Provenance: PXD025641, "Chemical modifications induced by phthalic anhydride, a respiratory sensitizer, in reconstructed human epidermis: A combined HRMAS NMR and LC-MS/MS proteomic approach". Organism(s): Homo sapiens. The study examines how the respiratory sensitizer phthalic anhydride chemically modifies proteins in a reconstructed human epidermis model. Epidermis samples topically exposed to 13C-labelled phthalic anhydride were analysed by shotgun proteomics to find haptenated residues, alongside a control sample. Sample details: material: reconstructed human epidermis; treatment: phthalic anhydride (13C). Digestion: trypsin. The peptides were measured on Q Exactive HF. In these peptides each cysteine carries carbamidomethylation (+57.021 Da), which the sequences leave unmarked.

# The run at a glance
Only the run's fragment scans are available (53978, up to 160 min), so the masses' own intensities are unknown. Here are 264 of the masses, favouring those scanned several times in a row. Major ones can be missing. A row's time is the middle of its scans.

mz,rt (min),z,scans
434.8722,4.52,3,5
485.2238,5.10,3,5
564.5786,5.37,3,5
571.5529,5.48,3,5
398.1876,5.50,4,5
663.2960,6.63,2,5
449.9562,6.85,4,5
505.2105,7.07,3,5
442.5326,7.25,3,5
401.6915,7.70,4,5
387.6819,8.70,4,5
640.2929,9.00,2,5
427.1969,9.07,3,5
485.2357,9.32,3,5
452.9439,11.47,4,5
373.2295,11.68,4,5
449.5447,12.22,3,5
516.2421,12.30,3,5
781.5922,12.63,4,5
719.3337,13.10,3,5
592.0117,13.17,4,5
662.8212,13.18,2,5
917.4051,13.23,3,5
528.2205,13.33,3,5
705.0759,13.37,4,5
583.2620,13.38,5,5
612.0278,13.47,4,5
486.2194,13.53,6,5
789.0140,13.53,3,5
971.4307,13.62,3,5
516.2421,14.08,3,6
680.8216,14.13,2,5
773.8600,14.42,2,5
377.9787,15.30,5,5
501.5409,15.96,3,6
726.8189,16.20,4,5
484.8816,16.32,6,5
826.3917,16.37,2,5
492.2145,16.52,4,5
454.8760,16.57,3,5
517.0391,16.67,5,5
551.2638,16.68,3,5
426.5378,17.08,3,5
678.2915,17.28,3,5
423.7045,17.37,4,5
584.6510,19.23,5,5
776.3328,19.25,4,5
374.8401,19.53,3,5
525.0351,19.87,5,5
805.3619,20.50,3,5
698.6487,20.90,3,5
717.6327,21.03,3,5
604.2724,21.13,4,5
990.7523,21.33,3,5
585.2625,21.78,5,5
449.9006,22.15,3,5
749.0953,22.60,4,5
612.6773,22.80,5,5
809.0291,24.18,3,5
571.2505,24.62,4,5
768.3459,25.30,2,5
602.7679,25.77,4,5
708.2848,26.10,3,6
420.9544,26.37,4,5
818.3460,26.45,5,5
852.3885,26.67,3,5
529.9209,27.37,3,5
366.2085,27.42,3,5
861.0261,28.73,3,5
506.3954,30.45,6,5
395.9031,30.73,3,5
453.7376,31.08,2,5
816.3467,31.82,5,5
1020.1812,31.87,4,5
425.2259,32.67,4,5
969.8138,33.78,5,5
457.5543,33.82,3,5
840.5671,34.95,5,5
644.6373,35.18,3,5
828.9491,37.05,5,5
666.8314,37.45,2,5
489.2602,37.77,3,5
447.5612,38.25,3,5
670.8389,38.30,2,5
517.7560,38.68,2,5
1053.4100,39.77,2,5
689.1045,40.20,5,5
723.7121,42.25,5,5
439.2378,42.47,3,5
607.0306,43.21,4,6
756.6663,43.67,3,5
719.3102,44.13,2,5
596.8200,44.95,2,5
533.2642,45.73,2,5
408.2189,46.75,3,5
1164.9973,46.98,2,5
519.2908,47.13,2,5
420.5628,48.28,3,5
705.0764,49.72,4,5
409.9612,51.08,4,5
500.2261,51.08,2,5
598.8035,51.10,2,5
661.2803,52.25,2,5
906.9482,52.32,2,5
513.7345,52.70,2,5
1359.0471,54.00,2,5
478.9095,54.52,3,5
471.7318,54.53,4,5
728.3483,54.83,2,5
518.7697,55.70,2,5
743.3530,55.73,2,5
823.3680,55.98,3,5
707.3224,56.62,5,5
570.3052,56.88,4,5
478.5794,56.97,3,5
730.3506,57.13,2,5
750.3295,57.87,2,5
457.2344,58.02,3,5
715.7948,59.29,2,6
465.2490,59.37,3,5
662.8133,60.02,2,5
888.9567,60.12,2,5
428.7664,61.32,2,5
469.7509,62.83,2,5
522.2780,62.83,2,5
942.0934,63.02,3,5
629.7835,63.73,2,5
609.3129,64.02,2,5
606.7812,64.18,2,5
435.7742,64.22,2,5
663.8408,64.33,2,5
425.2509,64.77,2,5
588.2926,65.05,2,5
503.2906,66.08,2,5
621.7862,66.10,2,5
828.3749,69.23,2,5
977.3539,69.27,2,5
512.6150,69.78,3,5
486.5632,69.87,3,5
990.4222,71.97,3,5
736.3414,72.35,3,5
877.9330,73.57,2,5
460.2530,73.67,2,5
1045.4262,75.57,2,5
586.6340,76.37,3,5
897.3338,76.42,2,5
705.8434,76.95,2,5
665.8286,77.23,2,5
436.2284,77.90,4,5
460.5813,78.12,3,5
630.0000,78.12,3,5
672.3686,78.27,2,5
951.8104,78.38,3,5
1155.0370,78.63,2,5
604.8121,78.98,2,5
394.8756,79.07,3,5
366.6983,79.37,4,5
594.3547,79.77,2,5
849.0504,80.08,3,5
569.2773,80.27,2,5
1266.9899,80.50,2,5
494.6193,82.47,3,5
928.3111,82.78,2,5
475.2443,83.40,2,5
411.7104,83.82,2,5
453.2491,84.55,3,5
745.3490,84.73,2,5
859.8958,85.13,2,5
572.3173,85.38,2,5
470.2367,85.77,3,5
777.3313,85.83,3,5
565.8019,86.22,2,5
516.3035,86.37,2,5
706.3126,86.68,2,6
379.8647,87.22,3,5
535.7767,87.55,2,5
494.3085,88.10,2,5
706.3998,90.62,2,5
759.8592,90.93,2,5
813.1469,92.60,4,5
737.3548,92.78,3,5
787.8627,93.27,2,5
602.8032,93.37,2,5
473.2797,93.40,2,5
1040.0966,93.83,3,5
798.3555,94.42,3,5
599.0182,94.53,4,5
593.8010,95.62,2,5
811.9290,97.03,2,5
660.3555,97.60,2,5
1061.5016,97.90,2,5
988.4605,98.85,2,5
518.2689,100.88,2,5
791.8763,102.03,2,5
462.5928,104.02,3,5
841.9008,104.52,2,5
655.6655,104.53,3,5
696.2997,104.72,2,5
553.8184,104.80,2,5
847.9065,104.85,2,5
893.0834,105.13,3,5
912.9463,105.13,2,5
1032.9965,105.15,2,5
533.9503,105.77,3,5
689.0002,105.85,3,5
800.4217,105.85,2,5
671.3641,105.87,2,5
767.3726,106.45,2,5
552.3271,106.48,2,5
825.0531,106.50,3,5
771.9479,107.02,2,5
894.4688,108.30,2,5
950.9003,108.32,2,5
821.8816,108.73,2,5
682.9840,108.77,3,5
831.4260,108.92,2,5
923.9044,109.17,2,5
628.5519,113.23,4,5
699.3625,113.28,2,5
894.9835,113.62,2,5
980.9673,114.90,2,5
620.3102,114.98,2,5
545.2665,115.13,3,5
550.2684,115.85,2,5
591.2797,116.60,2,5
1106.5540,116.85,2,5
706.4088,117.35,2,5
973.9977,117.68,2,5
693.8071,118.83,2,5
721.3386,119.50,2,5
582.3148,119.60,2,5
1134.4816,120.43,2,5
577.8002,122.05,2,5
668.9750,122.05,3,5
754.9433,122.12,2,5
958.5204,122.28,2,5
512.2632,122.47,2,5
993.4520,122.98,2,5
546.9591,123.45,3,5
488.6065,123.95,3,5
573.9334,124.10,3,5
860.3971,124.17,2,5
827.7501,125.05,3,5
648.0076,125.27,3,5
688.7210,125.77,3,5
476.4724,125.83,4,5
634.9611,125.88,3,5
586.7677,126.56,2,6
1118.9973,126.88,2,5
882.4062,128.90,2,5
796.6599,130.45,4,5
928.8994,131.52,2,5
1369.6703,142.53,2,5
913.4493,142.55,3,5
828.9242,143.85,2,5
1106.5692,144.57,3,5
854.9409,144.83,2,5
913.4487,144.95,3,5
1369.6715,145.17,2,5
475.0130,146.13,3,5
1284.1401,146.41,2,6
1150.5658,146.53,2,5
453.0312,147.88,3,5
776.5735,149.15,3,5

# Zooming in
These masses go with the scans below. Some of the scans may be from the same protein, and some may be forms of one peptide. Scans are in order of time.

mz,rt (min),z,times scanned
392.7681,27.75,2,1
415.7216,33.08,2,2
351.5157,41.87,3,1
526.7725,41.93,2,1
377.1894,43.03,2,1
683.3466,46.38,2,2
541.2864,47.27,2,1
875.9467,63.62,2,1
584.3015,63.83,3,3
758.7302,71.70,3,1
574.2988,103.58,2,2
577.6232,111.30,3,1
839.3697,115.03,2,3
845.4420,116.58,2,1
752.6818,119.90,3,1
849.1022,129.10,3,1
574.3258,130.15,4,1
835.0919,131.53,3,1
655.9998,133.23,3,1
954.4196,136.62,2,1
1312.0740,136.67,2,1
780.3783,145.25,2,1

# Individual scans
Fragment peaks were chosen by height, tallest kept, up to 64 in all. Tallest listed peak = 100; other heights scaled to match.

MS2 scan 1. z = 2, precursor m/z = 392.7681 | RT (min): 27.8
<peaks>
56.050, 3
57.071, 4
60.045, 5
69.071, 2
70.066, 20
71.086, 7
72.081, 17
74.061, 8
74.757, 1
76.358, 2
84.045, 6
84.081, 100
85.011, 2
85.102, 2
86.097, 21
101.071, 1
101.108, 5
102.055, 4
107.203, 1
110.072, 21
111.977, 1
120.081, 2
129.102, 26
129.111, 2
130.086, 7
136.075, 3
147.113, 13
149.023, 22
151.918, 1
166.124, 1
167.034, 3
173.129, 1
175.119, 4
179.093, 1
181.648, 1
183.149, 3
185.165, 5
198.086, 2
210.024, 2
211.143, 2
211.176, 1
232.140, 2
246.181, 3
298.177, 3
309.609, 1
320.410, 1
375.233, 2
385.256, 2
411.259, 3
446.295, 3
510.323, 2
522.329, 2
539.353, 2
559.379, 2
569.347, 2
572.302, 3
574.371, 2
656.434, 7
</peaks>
Fragment annotation: 147.11 (y1), 246.18 (y2), 446.30 (y4), 559.38 (y5), 656.43 (y6), 539.35 (b5), 129.10 (y1-H2O), 130.09 (y1-NH3), 522.33 (b5-NH3), 101.11 (a1), 298.18 (int. PIS), 411.26 (int. PISI), 510.32 (int. PISIV), 60.05 (imm. S), 70.07 (imm. P), 72.08 (imm. V), 84.08 (imm. K-NH3), 86.10 (imm. L/I)
Candidate: KPISIVK
How sure: 95%
Lower-ranked matches: none
Source protein: Glucose-6-phosphate exchanger SLC37A2 (SLC37A2, Q8TED4) (or a close relative)

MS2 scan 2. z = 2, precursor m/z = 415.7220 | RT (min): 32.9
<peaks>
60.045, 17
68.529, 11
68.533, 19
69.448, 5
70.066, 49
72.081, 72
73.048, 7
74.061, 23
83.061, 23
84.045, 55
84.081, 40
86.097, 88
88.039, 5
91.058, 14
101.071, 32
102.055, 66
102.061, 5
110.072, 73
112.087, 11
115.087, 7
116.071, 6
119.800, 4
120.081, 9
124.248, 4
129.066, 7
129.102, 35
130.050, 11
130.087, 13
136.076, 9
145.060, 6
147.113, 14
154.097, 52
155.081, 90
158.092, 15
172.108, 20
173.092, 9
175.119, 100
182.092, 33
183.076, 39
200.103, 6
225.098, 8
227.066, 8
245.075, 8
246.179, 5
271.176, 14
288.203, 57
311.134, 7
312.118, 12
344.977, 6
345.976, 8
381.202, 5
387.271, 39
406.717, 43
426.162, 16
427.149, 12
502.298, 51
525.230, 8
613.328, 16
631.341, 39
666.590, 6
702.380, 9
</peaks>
Fragment annotation: 175.12 (y1), 288.20 (y2), 387.27 (y3), 502.30 (y4), 631.34 (y5), 702.38 (y6), 200.10 (b2), 158.09 (y1-NH3), 271.18 (y2-NH3), 613.33 (y5-H2O), 182.09 (b2-H2O), 183.08 (b2-NH3), 311.13 (b3-H2O), 312.12 (b3-NH3), 426.16 (b4-H2O), 427.15 (b4-NH3), 525.23 (b5-H2O), 101.07 (a1), 172.11 (a2), 406.72 (parent-H2O++), 227.07 (int. ED-H2O), 245.08 (int. ED), 72.08 (imm. V), 84.05 (imm. E-H2O), 86.10 (imm. L/I), 88.04 (imm. D), 102.06 (imm. E), 112.09 (imm. R-NH3)
Candidate: QAEDVIR
How sure: 99%
Lower-ranked matches: none
Source protein: Dermokine (DMKN, Q6E0U4)

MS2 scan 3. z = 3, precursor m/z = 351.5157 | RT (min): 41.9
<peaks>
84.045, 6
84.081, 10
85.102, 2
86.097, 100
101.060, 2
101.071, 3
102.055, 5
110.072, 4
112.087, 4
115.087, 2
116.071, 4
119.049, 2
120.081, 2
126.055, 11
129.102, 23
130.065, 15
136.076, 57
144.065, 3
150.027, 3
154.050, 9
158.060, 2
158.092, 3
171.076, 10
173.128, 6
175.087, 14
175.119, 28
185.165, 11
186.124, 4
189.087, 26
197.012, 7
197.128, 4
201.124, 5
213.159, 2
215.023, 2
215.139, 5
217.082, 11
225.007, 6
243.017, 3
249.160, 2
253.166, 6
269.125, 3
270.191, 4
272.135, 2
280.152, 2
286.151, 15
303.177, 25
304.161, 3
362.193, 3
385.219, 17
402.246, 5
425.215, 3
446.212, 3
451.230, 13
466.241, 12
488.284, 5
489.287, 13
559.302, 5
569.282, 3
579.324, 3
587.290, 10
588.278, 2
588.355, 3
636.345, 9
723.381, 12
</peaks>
Fragment annotation: 175.12 (y1), 304.16 (y2), 451.23 (y3), 579.32 (y4), 636.35 (y5), 723.38 (y6), 362.19 (y6++), 217.08 (b2), 158.09 (y1-NH3), 286.15 (y2-H2O), 189.09 (a2), 84.05 (imm. E-H2O), 84.08 (imm. K-NH3), 86.10 (imm. L/I), 102.06 (imm. E), 112.09 (imm. R-NH3), 120.08 (imm. F)
Candidate: SELSGKFER
How sure: 99%
Lower-ranked matches: none
Source protein: Annexin A8 (ANXA8, P13928) (or a close relative)

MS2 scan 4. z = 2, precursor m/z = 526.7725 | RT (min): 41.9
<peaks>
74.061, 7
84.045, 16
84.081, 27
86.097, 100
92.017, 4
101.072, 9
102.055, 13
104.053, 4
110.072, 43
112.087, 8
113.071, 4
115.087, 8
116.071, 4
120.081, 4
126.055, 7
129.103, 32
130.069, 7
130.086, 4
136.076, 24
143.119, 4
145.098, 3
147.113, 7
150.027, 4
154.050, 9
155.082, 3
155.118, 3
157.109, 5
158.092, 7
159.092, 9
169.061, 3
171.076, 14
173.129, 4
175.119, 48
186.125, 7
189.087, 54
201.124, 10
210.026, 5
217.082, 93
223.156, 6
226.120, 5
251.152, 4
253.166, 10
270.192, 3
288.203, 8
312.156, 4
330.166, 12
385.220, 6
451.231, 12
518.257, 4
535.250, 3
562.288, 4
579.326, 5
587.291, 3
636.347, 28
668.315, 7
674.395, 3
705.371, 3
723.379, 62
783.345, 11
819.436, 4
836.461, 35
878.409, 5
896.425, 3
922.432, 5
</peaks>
Same neutral mass as scan 3, at another charge and at about the same time. Recurring here: that scan's b2, y1, y3, y4, y5 and y6.
Fragment annotation: 175.12 (y1), 451.23 (y3), 579.33 (y4), 636.35 (y5), 723.38 (y6), 836.46 (y7), 217.08 (b2), 330.17 (b3), 157.11 (y1-H2O), 158.09 (y1-NH3), 705.37 (y6-H2O), 819.44 (y7-NH3), 312.16 (b3-H2O), 189.09 (a2), 518.26 (parent-NH3++), 173.13 (int. LS-CO), 186.13 (int. GK), 201.12 (int. LS), 84.05 (imm. E-H2O), 84.08 (imm. K-NH3), 86.10 (imm. L/I), 102.06 (imm. E), 112.09 (imm. R-NH3), 120.08 (imm. F)
Candidate: SELSGKFER
How sure: 99%
Lower-ranked matches: none
Source protein: Annexin A8 (ANXA8, P13928) (or a close relative)

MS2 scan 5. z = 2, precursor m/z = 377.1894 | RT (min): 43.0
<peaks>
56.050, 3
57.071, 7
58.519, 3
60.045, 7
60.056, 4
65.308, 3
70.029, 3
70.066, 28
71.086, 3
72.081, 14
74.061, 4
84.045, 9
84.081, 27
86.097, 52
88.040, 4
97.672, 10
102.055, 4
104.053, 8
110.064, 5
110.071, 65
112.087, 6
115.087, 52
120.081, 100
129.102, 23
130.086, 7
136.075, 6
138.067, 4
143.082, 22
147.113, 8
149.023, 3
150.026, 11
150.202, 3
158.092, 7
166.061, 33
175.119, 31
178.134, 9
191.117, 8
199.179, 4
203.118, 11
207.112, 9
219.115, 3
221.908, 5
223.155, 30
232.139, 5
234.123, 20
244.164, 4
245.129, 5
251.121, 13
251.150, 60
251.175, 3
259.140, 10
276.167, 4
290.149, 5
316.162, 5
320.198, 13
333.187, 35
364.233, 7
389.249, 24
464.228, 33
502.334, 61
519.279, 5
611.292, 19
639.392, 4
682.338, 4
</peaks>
Fragment annotation: 175.12 (y1), 232.14 (y2), 333.19 (y3), 464.23 (y4), 611.29 (y5), 682.34 (y6), 143.08 (b2), 290.15 (b3), 158.09 (y1-NH3), 316.16 (y3-NH3), 115.09 (a2), 74.06 (imm. T), 104.05 (imm. M), 112.09 (imm. R-NH3), 120.08 (imm. F)
Candidate: AAFMTGR
How sure: 99%
Lower-ranked matches: none
Source protein: Steryl-sulfatase (STS, P08842)

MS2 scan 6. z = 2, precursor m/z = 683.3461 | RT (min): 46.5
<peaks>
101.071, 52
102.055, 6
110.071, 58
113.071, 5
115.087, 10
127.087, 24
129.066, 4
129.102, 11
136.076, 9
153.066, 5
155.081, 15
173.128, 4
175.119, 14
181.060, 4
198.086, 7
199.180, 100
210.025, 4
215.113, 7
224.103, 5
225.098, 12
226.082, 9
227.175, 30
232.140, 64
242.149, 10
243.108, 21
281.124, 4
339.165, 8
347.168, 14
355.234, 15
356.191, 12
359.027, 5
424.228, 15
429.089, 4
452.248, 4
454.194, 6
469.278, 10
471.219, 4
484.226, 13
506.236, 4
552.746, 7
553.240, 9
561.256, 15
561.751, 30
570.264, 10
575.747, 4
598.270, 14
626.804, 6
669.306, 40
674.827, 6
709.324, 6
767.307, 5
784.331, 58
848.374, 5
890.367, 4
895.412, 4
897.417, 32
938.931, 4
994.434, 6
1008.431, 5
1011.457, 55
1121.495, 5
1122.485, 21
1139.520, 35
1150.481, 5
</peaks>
Fragment annotation: 175.12 (y1), 232.14 (y2), 347.17 (y3), 484.23 (y4), 598.27 (y5), 669.31 (y6), 784.33 (y7), 897.42 (y8), 1011.46 (y9), 506.24 (y9++), 1139.52 (y10), 570.26 (y10++), 626.80 (y11++), 227.18 (b2), 355.23 (b3), 469.28 (b4), 215.11 (y2-NH3), 767.31 (y7-NH3), 994.43 (y9-NH3), 1122.49 (y10-NH3), 561.26 (y10-H2O++), 561.75 (y10-NH3++), 452.25 (b4-NH3), 199.18 (a2), 674.83 (parent-NH3++), 242.15 (int. IQ), 243.11 (int. QN), 356.19 (int. IQN), 471.22 (int. QNLD), 101.07 (imm. Q), 110.07 (imm. H)
Candidate: LIQNLDANHDGR
How sure: 99%
Lower-ranked matches: none
Source protein: Protein S100-A16 (S100A16, Q96FQ6)

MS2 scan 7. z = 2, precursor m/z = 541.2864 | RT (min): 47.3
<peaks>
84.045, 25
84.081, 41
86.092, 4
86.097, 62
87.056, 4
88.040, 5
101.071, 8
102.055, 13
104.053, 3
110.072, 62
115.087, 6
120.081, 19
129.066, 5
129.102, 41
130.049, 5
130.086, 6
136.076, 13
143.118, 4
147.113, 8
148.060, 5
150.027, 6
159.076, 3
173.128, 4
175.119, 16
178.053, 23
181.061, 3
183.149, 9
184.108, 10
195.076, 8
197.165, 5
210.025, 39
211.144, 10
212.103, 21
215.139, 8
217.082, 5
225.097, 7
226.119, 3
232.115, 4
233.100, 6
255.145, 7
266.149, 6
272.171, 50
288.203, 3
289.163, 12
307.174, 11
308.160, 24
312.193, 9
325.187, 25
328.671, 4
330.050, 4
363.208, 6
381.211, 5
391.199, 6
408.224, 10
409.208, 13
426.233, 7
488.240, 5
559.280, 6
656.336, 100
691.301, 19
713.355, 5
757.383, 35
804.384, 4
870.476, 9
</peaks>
Fragment annotation: 175.12 (y1), 272.17 (y2), 559.28 (y5), 656.34 (y6), 328.67 (y6++), 757.38 (y7), 212.10 (b2), 325.19 (b3), 426.23 (b4), 255.15 (y2-NH3), 195.08 (b2-NH3), 307.17 (b3-H2O), 308.16 (b3-NH3), 408.22 (b4-H2O), 409.21 (b4-NH3), 87.06 (a1), 184.11 (a2), 159.08 (int. AS), 183.15 (int. PL-CO), 211.14 (int. PL), 215.14 (int. LT), 217.08 (int. SE), 312.19 (int. PLT), 84.05 (imm. E-H2O), 86.10 (imm. L/I), 102.06 (imm. E)
Candidate: NPLTPASEPR
How sure: 99%
Lower-ranked matches: none
Source protein: Steryl-sulfatase (STS, P08842)

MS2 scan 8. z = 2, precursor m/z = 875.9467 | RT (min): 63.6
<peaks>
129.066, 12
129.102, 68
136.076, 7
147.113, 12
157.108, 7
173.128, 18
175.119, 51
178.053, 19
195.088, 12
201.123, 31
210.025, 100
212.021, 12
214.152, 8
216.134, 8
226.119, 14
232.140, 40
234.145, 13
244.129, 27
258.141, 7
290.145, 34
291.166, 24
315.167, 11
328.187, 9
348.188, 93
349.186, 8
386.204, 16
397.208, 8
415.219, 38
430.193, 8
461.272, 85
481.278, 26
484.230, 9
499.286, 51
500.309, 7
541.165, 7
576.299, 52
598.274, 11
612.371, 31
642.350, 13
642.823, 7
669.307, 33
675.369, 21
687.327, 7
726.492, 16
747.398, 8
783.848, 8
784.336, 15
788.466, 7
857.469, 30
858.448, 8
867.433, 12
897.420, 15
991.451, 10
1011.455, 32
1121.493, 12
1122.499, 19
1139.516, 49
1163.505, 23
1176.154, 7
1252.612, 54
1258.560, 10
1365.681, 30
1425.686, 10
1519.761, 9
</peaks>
Against scan 6, the neutral mass is about 385.20 Da heavier. Recurring here: that scan's y2, y4, y5, y6, y7, y8, y9 and y10. Shifted by that mass: that scan's b2 to 612.37 (b6 here).
Fragment annotation: 175.12 (y1), 232.14 (y2), 484.23 (y4), 598.27 (y5), 669.31 (y6), 784.34 (y7), 897.42 (y8), 1011.46 (y9), 1139.52 (y10), 1252.61 (y11), 1365.68 (y12), 747.40 (y13++), 386.20 (b4), 499.29 (b5), 612.37 (b6), 1519.76 (b14), 157.11 (y1-H2O), 1121.49 (y10-H2O), 1122.50 (y10-NH3), 481.28 (b5-H2O), 867.43 (parent-NH3++), 315.17 (int. ADK)
Candidate: AADKLIQNLDANHDGR
How sure: 99%
Lower-ranked matches: none
Source protein: Protein S100-A16 (S100A16, Q96FQ6)

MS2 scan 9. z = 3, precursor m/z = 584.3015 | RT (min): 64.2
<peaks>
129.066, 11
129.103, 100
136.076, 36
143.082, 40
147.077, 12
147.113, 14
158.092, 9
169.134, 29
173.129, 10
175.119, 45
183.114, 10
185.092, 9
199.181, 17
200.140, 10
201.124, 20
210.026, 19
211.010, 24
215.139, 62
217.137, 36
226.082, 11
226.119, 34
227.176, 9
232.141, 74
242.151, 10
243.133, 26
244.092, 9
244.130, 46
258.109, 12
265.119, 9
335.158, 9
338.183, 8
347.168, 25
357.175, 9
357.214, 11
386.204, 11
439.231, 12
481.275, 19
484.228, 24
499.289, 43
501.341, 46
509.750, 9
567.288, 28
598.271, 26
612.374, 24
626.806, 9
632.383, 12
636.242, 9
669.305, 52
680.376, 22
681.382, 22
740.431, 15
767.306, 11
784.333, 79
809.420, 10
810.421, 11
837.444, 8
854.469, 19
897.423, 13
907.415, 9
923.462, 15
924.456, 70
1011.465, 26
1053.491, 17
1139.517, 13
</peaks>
The same neutral mass as scan 8, in a different charge state. Shared peaks include that scan's y2, y4, y5, y6, y7, y8, y9 and y10.
Fragment annotation: 175.12 (y1), 232.14 (y2), 347.17 (y3), 484.23 (y4), 598.27 (y5), 669.31 (y6), 335.16 (y6++), 784.33 (y7), 897.42 (y8), 1011.47 (y9), 1139.52 (y10), 626.81 (y11++), 143.08 (b2), 258.11 (b3), 386.20 (b4), 499.29 (b5), 612.37 (b6), 740.43 (b7), 854.47 (b8), 158.09 (y1-NH3), 767.31 (y7-NH3), 185.09 (b4-NH3++), 481.28 (b5-H2O), 837.44 (b8-NH3), 199.18 (int. LI-CO), 227.18 (int. LI), 242.15 (int. IQ), 244.13 (int. DK), 357.21 (int. DKL)
Candidate: AADKLIQNLDANHDGR
How sure: 99%
Lower-ranked matches: none
Source protein: Protein S100-A16 (S100A16, Q96FQ6)

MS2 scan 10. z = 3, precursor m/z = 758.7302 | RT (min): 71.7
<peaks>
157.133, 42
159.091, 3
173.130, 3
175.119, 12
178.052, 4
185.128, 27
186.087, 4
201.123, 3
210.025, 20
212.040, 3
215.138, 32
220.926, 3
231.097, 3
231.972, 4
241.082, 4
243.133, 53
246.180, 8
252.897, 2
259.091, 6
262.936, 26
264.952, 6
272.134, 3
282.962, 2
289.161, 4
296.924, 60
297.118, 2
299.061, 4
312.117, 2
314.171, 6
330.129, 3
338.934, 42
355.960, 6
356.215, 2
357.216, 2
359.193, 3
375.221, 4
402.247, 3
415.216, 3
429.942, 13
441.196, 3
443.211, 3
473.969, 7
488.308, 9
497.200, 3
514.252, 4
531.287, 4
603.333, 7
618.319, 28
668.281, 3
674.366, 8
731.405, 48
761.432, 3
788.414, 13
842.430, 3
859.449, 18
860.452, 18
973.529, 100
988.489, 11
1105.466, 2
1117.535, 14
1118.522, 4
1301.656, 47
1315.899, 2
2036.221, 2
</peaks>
Fragment annotation: 175.12 (y1), 289.16 (y2), 402.25 (y3), 603.33 (y5), 731.41 (y6), 973.53 (y8), 860.45 (b8), 272.13 (y2-NH3), 842.43 (b8-H2O), 356.22 (int. LIE), 441.20 (int. DPDL)
Candidate: EKGMITVTDPDLIEKSNLNR via the M+1 peak
How sure: 50%
Lower-ranked matches: none
Source protein: Ubiquitin-like modifier-activating enzyme 6 (UBA6, A0AVT1), if the peptide is right

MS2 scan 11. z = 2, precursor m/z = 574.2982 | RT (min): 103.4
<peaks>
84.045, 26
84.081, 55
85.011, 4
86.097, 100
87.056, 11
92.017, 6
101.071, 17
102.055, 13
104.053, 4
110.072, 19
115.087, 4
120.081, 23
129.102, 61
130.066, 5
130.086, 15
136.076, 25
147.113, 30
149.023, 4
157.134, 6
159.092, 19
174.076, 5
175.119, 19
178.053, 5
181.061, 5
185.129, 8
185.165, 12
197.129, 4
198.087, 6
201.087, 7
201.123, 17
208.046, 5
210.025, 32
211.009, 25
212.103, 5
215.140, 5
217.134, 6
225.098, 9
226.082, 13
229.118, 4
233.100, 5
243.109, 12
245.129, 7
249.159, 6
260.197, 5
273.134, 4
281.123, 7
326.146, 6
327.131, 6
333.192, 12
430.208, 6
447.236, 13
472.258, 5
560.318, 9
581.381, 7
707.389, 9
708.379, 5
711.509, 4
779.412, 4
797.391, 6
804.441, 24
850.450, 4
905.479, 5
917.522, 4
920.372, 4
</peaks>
Fragment annotation: 147.11 (y1), 333.19 (y2), 447.24 (y3), 560.32 (y4), 707.39 (y5), 804.44 (y6), 243.11 (b2), 129.10 (y1-H2O), 130.09 (y1-NH3), 430.21 (y3-NH3), 225.10 (b2-H2O), 226.08 (b2-NH3), 326.15 (b3-H2O), 327.13 (b3-NH3), 797.39 (b7-H2O), 101.07 (a1), 217.13 (int. PF-CO), 245.13 (int. PF), 472.26 (int. PFLN), 84.05 (imm. Q-NH3), 84.08 (imm. K-NH3), 86.10 (imm. L/I), 87.06 (imm. N), 120.08 (imm. F), 159.09 (imm. W)
Candidate: QNTPFLNWK
How sure: 99%
Lower-ranked matches: none
Source protein: Dermokine (DMKN, Q6E0U4)

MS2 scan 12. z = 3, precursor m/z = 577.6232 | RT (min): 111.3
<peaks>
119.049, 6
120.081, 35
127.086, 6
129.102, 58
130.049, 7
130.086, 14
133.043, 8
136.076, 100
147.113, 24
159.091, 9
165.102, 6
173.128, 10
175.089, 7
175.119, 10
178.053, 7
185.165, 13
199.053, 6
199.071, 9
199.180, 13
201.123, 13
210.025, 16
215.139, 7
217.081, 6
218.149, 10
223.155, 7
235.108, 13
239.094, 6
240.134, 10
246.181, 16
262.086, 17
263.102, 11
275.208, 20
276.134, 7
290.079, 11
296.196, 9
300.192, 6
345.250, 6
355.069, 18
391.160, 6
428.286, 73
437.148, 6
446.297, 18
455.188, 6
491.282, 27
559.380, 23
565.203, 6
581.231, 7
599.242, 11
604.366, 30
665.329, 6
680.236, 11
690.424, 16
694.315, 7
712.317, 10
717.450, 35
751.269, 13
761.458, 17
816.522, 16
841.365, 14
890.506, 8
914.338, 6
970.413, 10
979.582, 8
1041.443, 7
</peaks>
Fragment annotation: 147.11 (y1), 246.18 (y2), 345.25 (y3), 173.13 (y3++), 446.30 (y4), 559.38 (y5), 690.42 (y6), 761.46 (y7), 890.51 (y8), 217.08 (b2), 455.19 (b4), 599.24 (b6), 841.37 (b8), 970.41 (b9), 1041.44 (b10), 129.10 (y1-H2O), 130.09 (y1-NH3), 428.29 (y4-H2O), 215.14 (y4-NH3++), 199.07 (b2-H2O), 581.23 (b6-H2O), 694.32 (b7-H2O), 300.19 (int. TVV)
Candidate: SETHGSLEEAMLTVVK
How sure: 90%
Lower-ranked matches: none
Source protein: Annexin A8 (ANXA8, P13928) (or a close relative)

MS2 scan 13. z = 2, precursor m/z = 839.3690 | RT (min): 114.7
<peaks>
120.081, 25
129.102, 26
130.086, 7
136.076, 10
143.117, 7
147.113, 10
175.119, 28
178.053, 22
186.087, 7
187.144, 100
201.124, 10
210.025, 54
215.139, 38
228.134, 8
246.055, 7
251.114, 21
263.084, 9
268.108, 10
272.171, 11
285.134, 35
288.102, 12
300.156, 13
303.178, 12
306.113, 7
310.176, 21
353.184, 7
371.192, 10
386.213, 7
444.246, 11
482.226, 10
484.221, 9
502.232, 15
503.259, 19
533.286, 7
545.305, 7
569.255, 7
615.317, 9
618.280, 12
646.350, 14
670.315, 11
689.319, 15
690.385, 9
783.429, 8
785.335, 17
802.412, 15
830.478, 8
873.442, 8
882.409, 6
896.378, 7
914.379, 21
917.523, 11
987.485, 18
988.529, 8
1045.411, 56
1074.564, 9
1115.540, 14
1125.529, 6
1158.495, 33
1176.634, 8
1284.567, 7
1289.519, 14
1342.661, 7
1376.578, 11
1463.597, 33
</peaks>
Fragment annotation: 147.11 (y1), 310.18 (y2), 482.23 (y4), 569.26 (y5), 670.32 (y6), 785.34 (y7), 914.38 (y8), 1045.41 (y9), 1158.50 (y10), 1289.52 (y11), 1376.58 (y12), 1463.60 (y13), 215.14 (b2), 129.10 (y1-H2O), 130.09 (y1-NH3), 896.38 (y8-H2O), 371.19 (b4-H2O), 502.23 (b5-H2O), 615.32 (b6-H2O), 187.14 (a2), 201.12 (int. LS), 288.10 (int. SSM-H2O), 306.11 (int. SSM), 136.08 (imm. Y)
Candidate: TLSSMIMEDTSGDYK
How sure: 99%
Lower-ranked matches: none
Source protein: Annexin A8 (ANXA8, P13928) (or a close relative)

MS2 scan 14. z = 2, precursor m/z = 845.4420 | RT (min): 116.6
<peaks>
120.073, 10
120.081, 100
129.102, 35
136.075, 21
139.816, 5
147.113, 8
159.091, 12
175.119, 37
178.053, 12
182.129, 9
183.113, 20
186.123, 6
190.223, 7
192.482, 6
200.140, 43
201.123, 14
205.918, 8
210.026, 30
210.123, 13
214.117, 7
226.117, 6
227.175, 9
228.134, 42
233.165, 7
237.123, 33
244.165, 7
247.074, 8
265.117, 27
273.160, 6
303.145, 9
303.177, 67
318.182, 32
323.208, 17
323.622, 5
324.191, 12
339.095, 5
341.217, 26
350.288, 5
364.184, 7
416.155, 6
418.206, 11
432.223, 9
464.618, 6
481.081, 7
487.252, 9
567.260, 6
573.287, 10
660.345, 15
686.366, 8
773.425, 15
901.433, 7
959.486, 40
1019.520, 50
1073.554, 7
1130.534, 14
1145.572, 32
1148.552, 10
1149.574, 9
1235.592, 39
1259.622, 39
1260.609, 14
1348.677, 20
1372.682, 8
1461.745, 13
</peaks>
Fragment annotation: 175.12 (y1), 303.18 (y2), 418.21 (y3), 660.35 (y5), 773.43 (y6), 959.49 (y8), 1145.57 (y9), 573.29 (y9++), 1259.62 (y10), 1372.68 (y11), 318.18 (b3), 416.16 (int. NWD), 432.22 (int. GFIN), 120.08 (imm. F), 159.09 (imm. W)
Candidate: LGFINWDAINKDQR
How sure: 99%
Lower-ranked matches: none
Source protein: a variant or close relative of Dermokine (DMKN, Q6E0U4)
Likely co-fragmented peptide: QVLLSEPEEAAALYR, charge 2, m/z 844.95; its peaks: 228.13 (b2), 341.22 (b3), 1019.52 (y9), 1235.59 (y11), 1348.68 (y12)

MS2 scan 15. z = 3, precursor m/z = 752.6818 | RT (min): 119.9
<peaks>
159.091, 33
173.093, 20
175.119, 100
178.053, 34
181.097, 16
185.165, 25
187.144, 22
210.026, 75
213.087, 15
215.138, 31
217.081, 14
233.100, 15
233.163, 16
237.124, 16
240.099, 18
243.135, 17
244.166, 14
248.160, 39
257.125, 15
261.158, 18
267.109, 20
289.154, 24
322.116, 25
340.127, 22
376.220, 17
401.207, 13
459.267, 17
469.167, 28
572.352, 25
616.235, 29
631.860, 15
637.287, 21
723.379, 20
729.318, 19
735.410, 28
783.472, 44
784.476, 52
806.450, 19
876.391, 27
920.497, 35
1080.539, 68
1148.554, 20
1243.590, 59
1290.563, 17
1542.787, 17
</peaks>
Fragment annotation: 175.12 (y1), 459.27 (y4), 572.35 (y5), 735.41 (y6), 806.45 (y7), 920.50 (y8), 1080.54 (y9), 1243.59 (y10), 340.13 (b3), 469.17 (b4), 616.24 (b5), 729.32 (b6), 876.39 (b7), 322.12 (b3-H2O), 233.16 (int. FL-CO), 261.16 (int. FL), 267.11 (int. HE)
Candidate: SDHEFLFHYCNAYLNAVR
How sure: 99%
Lower-ranked matches: none
Source protein: Steryl-sulfatase (STS, P08842)

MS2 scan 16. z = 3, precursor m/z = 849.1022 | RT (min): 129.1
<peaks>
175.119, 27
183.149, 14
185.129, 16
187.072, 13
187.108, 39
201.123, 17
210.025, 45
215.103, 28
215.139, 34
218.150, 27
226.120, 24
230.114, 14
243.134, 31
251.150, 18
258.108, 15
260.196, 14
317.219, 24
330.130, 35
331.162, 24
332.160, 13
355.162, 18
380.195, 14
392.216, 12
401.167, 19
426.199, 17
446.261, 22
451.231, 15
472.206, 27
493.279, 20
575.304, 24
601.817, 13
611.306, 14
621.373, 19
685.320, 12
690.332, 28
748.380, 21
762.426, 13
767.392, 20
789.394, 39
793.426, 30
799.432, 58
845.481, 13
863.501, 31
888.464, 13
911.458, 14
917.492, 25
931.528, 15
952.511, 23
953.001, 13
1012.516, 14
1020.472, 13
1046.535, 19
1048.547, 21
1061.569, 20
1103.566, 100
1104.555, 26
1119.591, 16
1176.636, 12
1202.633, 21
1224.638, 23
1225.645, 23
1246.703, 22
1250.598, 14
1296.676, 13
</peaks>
Fragment annotation: no assignments
Candidate: unassigned

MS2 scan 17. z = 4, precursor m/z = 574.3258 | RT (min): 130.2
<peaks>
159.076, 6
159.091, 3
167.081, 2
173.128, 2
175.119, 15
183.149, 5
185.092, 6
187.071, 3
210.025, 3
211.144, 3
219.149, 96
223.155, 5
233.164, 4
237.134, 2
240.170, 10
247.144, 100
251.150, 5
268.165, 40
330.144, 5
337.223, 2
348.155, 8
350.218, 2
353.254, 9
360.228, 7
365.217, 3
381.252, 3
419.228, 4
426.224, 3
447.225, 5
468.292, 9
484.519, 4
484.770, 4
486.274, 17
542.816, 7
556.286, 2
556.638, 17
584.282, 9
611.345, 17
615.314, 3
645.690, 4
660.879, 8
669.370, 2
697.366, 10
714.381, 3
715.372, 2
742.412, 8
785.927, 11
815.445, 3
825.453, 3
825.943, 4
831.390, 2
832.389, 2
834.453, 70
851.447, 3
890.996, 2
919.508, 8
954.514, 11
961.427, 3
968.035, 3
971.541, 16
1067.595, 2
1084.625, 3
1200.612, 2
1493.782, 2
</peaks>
Fragment annotation: 175.12 (y1), 468.29 (y4), 971.54 (y8), 486.27 (y8++), 1084.63 (y9), 542.82 (y9++), 611.35 (y10++), 660.88 (y11++), 742.41 (y12++), 785.93 (y13++), 834.45 (y14++), 556.64 (y14+++), 891.00 (y15++), 919.51 (y16++), 968.04 (y17++), 645.69 (y17+++), 484.52 (y17++++), 247.14 (b2), 360.23 (b3), 954.51 (y8-NH3), 1067.60 (y9-NH3), 825.45 (y14-H2O++), 825.94 (y14-NH3++), 219.15 (a2), 167.08 (int. PS-H2O), 183.15 (int. LP-CO), 185.09 (int. PS), 211.14 (int. LP), 223.16 (int. HI-CO), 237.13 (int. VH), 251.15 (int. HI), 268.17 (int. LPG), 330.14 (int. PSY-H2O), 348.16 (int. PSY), 350.22 (int. VHI), 365.22 (int. PGLP), 381.25 (int. LPGL), 447.23 (int. PSYV), 584.28 (int. PSYVH), 615.31 (int. PGLPSY), 697.37 (int. PSYVHI), 484.77 (y17++++ iso1)
Candidate: VFLPGLPSYVHIPSYRPPVR
How sure: 99%
Lower-ranked matches: none
Source protein: Arachidonate 12-lipoxygenase, 12R-type (ALOX12B, O75342)

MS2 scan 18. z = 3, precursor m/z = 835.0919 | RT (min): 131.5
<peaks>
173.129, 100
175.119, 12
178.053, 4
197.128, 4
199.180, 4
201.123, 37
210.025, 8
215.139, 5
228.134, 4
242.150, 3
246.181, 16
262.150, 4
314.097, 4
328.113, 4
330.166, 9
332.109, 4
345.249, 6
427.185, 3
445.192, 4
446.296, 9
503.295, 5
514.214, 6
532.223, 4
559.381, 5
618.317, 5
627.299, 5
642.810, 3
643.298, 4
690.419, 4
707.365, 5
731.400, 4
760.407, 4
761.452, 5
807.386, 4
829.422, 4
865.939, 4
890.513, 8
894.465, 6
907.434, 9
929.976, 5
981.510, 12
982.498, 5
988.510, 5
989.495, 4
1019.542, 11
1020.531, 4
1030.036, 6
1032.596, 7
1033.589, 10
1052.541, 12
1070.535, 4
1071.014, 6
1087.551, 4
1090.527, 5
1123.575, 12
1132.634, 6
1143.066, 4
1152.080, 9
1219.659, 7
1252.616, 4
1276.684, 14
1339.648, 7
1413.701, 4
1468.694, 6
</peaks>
Compared with scan 12, this peptide measures about 772.41 Da heavier. Recurring here: scan 12's y2, y3, y3++, y4, y5, y6, y7 and y8.
Fragment annotation: 246.18 (y2), 345.25 (y3), 173.13 (y3++), 446.30 (y4), 559.38 (y5), 690.42 (y6), 761.45 (y7), 890.51 (y8), 1019.54 (y9), 1132.63 (y10), 1219.66 (y11), 1276.68 (y12), 707.37 (y13++), 865.94 (y16++), 929.98 (y17++), 1030.04 (y19++), 1087.55 (y20++), 1152.08 (y21++), 201.12 (b2), 330.17 (b3), 445.19 (b4), 532.22 (b5), 1090.53 (b10), 642.81 (b12++), 807.39 (b15++), 907.43 (b17++), 215.14 (y4-NH3++), 1143.07 (y21-H2O++), 427.19 (b4-H2O), 514.21 (b5-H2O), 627.30 (b6-H2O), 1071.01 (b20-H2O++), 829.42 (parent-NH3+++), 314.10 (int. EDS-H2O), 332.11 (int. EDS)
Candidate: SIEDSIKSETHGSLEEAMLTVVK
How sure: 99%
Lower-ranked matches: none
Source protein: Annexin A8 (ANXA8, P13928) (or a close relative)

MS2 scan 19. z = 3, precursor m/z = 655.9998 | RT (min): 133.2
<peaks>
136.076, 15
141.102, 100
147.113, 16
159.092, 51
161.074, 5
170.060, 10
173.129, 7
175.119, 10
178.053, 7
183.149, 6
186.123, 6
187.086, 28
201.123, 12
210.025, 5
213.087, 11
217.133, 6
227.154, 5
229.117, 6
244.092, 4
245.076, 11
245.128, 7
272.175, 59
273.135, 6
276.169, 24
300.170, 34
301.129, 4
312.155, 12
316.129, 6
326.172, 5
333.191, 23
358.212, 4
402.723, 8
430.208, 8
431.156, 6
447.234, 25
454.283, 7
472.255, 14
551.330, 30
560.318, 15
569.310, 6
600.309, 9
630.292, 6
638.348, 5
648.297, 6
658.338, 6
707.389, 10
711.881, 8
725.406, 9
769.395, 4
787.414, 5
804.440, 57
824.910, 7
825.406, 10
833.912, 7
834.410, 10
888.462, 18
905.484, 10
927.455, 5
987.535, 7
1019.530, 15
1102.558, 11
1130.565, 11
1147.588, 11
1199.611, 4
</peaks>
Relative to scan 11, this peptide measures about 818.40 Da heavier. Shared peaks include that scan's y1, y2, y3, y4, y5 and y6.
Fragment annotation: 147.11 (y1), 333.19 (y2), 447.23 (y3), 560.32 (y4), 707.39 (y5), 804.44 (y6), 402.72 (y6++), 905.48 (y7), 1019.53 (y8), 1147.59 (y9), 638.35 (y10++), 711.88 (y11++), 769.40 (y12++), 833.91 (y13++), 300.17 (b2), 430.21 (y3-NH3), 787.41 (y6-NH3), 888.46 (y7-NH3), 1130.57 (y9-NH3), 824.91 (y13-H2O++), 825.41 (y13-NH3++), 272.18 (a2), 217.13 (int. PF-CO), 245.08 (int. ED), 245.13 (int. PF), 273.14 (int. NW-CO), 276.17 (int. FK), 301.13 (int. NW), 316.13 (int. WE), 358.21 (int. PFL), 431.16 (int. WED), 472.26 (int. PFLN), 658.34 (int. PFLNW), 159.09 (imm. W), 834.41 (y13++ iso1)
Candidate: LWEDFKQNTPFLNWK
How sure: 99%
Lower-ranked matches: none
Source protein: Dermokine (DMKN, Q6E0U4)

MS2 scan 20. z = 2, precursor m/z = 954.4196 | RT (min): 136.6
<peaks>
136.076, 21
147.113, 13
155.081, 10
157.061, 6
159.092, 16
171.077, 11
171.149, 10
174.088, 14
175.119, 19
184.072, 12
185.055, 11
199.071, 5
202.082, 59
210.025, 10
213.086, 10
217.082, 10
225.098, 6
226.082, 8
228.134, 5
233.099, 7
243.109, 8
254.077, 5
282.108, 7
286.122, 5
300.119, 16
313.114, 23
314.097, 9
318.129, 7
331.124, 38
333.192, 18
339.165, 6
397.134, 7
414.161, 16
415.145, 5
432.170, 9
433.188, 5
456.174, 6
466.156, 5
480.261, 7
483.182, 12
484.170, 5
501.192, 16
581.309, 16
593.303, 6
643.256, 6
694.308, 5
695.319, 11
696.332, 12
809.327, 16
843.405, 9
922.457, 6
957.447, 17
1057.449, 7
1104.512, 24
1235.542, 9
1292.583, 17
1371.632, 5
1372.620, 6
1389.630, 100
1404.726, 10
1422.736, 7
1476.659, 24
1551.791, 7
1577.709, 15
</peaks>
Fragment annotation: 147.11 (y1), 333.19 (y2), 480.26 (y3), 581.31 (y4), 696.33 (y5), 843.41 (y6), 957.45 (y7), 1104.51 (y8), 1235.54 (y9), 1292.58 (y10), 1389.63 (y11), 695.32 (y11++), 1476.66 (y12), 1577.71 (y13), 202.08 (b2), 331.12 (b3), 432.17 (b4), 1371.63 (y11-H2O), 184.07 (b2-H2O), 185.06 (b2-NH3), 313.11 (b3-H2O), 314.10 (b3-NH3), 414.16 (b4-H2O), 415.15 (b4-NH3), 501.19 (b5-H2O), 174.09 (a2), 155.08 (int. PG), 199.07 (int. SE-H2O), 217.08 (int. SE), 286.12 (int. PGM), 300.12 (int. SET-H2O), 318.13 (int. SET), 433.19 (int. PGMF), 159.09 (imm. W)
Candidate: NSETSPGMFNFDTFWK
How sure: 99%
Lower-ranked matches: none
Source protein: Dermokine (DMKN, Q6E0U4)

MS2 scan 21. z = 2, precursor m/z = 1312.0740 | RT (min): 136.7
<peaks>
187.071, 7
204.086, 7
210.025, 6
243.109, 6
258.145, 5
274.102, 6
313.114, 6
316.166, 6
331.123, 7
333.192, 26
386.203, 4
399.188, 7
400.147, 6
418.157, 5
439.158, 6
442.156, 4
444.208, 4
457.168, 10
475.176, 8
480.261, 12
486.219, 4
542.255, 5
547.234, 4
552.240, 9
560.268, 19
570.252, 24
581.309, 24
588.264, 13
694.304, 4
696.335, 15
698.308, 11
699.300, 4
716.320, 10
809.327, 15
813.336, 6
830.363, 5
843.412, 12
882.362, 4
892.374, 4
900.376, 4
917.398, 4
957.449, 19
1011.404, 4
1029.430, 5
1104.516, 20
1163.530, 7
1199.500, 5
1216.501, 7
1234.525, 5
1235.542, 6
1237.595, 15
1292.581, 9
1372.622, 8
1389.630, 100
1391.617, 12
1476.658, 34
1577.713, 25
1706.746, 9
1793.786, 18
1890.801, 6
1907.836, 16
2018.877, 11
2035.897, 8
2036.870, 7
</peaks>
Compared with scan 20, this peptide measures about 715.31 Da heavier. Shared peaks include scan 20's y6, y7, y8, y9, y10, y11, y12 and y13. Shifted by that mass: scan 20's b2 to 917.40 (b10 here).
Fragment annotation: 333.19 (y2), 480.26 (y3), 581.31 (y4), 696.34 (y5), 843.41 (y6), 957.45 (y7), 1104.52 (y8), 1235.54 (y9), 1292.58 (y10), 1389.63 (y11), 1476.66 (y12), 1577.71 (y13), 1706.75 (y14), 1793.79 (y15), 1907.84 (y16), 2035.90 (y17), 331.12 (b4), 418.16 (b5), 475.18 (b6), 588.26 (b7), 716.32 (b8), 830.36 (b9), 917.40 (b10), 1234.53 (b13), 316.17 (y2-NH3), 1372.62 (y11-NH3), 1890.80 (y16-NH3), 2018.88 (y17-NH3), 313.11 (b4-H2O), 400.15 (b5-H2O), 457.17 (b6-H2O), 570.25 (b7-H2O), 698.31 (b8-H2O), 699.30 (b8-NH3), 813.34 (b9-NH3), 900.38 (b10-NH3), 1216.50 (b13-H2O), 560.27 (a7), 187.07 (int. GE), 243.11 (int. QN), 258.15 (int. SGI), 274.10 (int. SGE), 386.20 (int. SGIQ), 547.23 (int. PGMFN), 694.30 (int. PGMFNF)
Candidate: GSGESGIQNSETSPGMFNFDTFWK
How sure: 99%
Lower-ranked matches: none
Source protein: Dermokine (DMKN, Q6E0U4)

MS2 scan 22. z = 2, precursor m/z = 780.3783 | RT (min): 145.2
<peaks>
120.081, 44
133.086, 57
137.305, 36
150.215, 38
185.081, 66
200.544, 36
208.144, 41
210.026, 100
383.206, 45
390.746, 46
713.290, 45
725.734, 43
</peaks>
Fragment annotation: 713.29 (b6)
Candidate: HQMGCVSQMLIQK
How sure: 60%
Lower-ranked matches: none
Source protein: Zinc finger protein 546 (ZNF546, Q86UE3), if the peptide is right

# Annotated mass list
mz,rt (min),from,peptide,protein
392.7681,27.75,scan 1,KPISIVK,SLC37A2 (or a close relative)
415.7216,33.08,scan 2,QAEDVIR,DMKN
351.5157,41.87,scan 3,SELSGKFER,ANXA8 (or a close relative)
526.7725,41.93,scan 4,SELSGKFER,ANXA8 (or a close relative)
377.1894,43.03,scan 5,AAFMTGR,STS
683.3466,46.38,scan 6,LIQNLDANHDGR,S100A16
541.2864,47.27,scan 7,NPLTPASEPR,STS
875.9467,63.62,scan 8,AADKLIQNLDANHDGR,S100A16
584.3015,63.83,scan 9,AADKLIQNLDANHDGR,S100A16
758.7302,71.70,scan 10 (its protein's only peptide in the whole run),EKGMITVTDPDLIEKSNLNR via the M+1 peak (only a guess),"UBA6, if the peptide is right (rests on one peptide)"
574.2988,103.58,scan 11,QNTPFLNWK,DMKN
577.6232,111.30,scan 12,SETHGSLEEAMLTVVK,ANXA8 (or a close relative)
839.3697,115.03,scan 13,TLSSMIMEDTSGDYK,ANXA8 (or a close relative)
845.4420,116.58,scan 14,LGFINWDAINKDQR,a variant or close relative of DMKN
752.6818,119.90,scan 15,SDHEFLFHYCNAYLNAVR,STS
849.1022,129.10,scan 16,unassigned,-
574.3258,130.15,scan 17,VFLPGLPSYVHIPSYRPPVR,ALOX12B
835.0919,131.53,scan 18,SIEDSIKSETHGSLEEAMLTVVK,ANXA8 (or a close relative)
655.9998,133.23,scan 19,LWEDFKQNTPFLNWK,DMKN
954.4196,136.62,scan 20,NSETSPGMFNFDTFWK,DMKN
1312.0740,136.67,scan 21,GSGESGIQNSETSPGMFNFDTFWK,DMKN
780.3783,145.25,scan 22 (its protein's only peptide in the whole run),HQMGCVSQMLIQK (uncertain),"ZNF546, if the peptide is right (rests on one peptide)"

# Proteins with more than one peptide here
- Scans 2, 11, 14, 19, 20 and 21: 6 peptides of Dermokine (DMKN, Q6E0U4) or of its close relatives.
- Scans 3, 4, 12, 13 and 18: 4 peptides of Annexin A8 (ANXA8, P13928). These scans cover residues 77-85, 227-249 and 302-316 of its 327 residues. Each could also come from a close relative.
- Scans 5, 7 and 15: 3 peptides of Steryl-sulfatase (STS, P08842). These scans cover residues 80-86, 437-454 and 513-522 of its 583 residues.
- Scans 6, 8 and 9: 2 peptides of Protein S100-A16 (S100A16, Q96FQ6). These scans cover residues 58-73 of its 103 residues.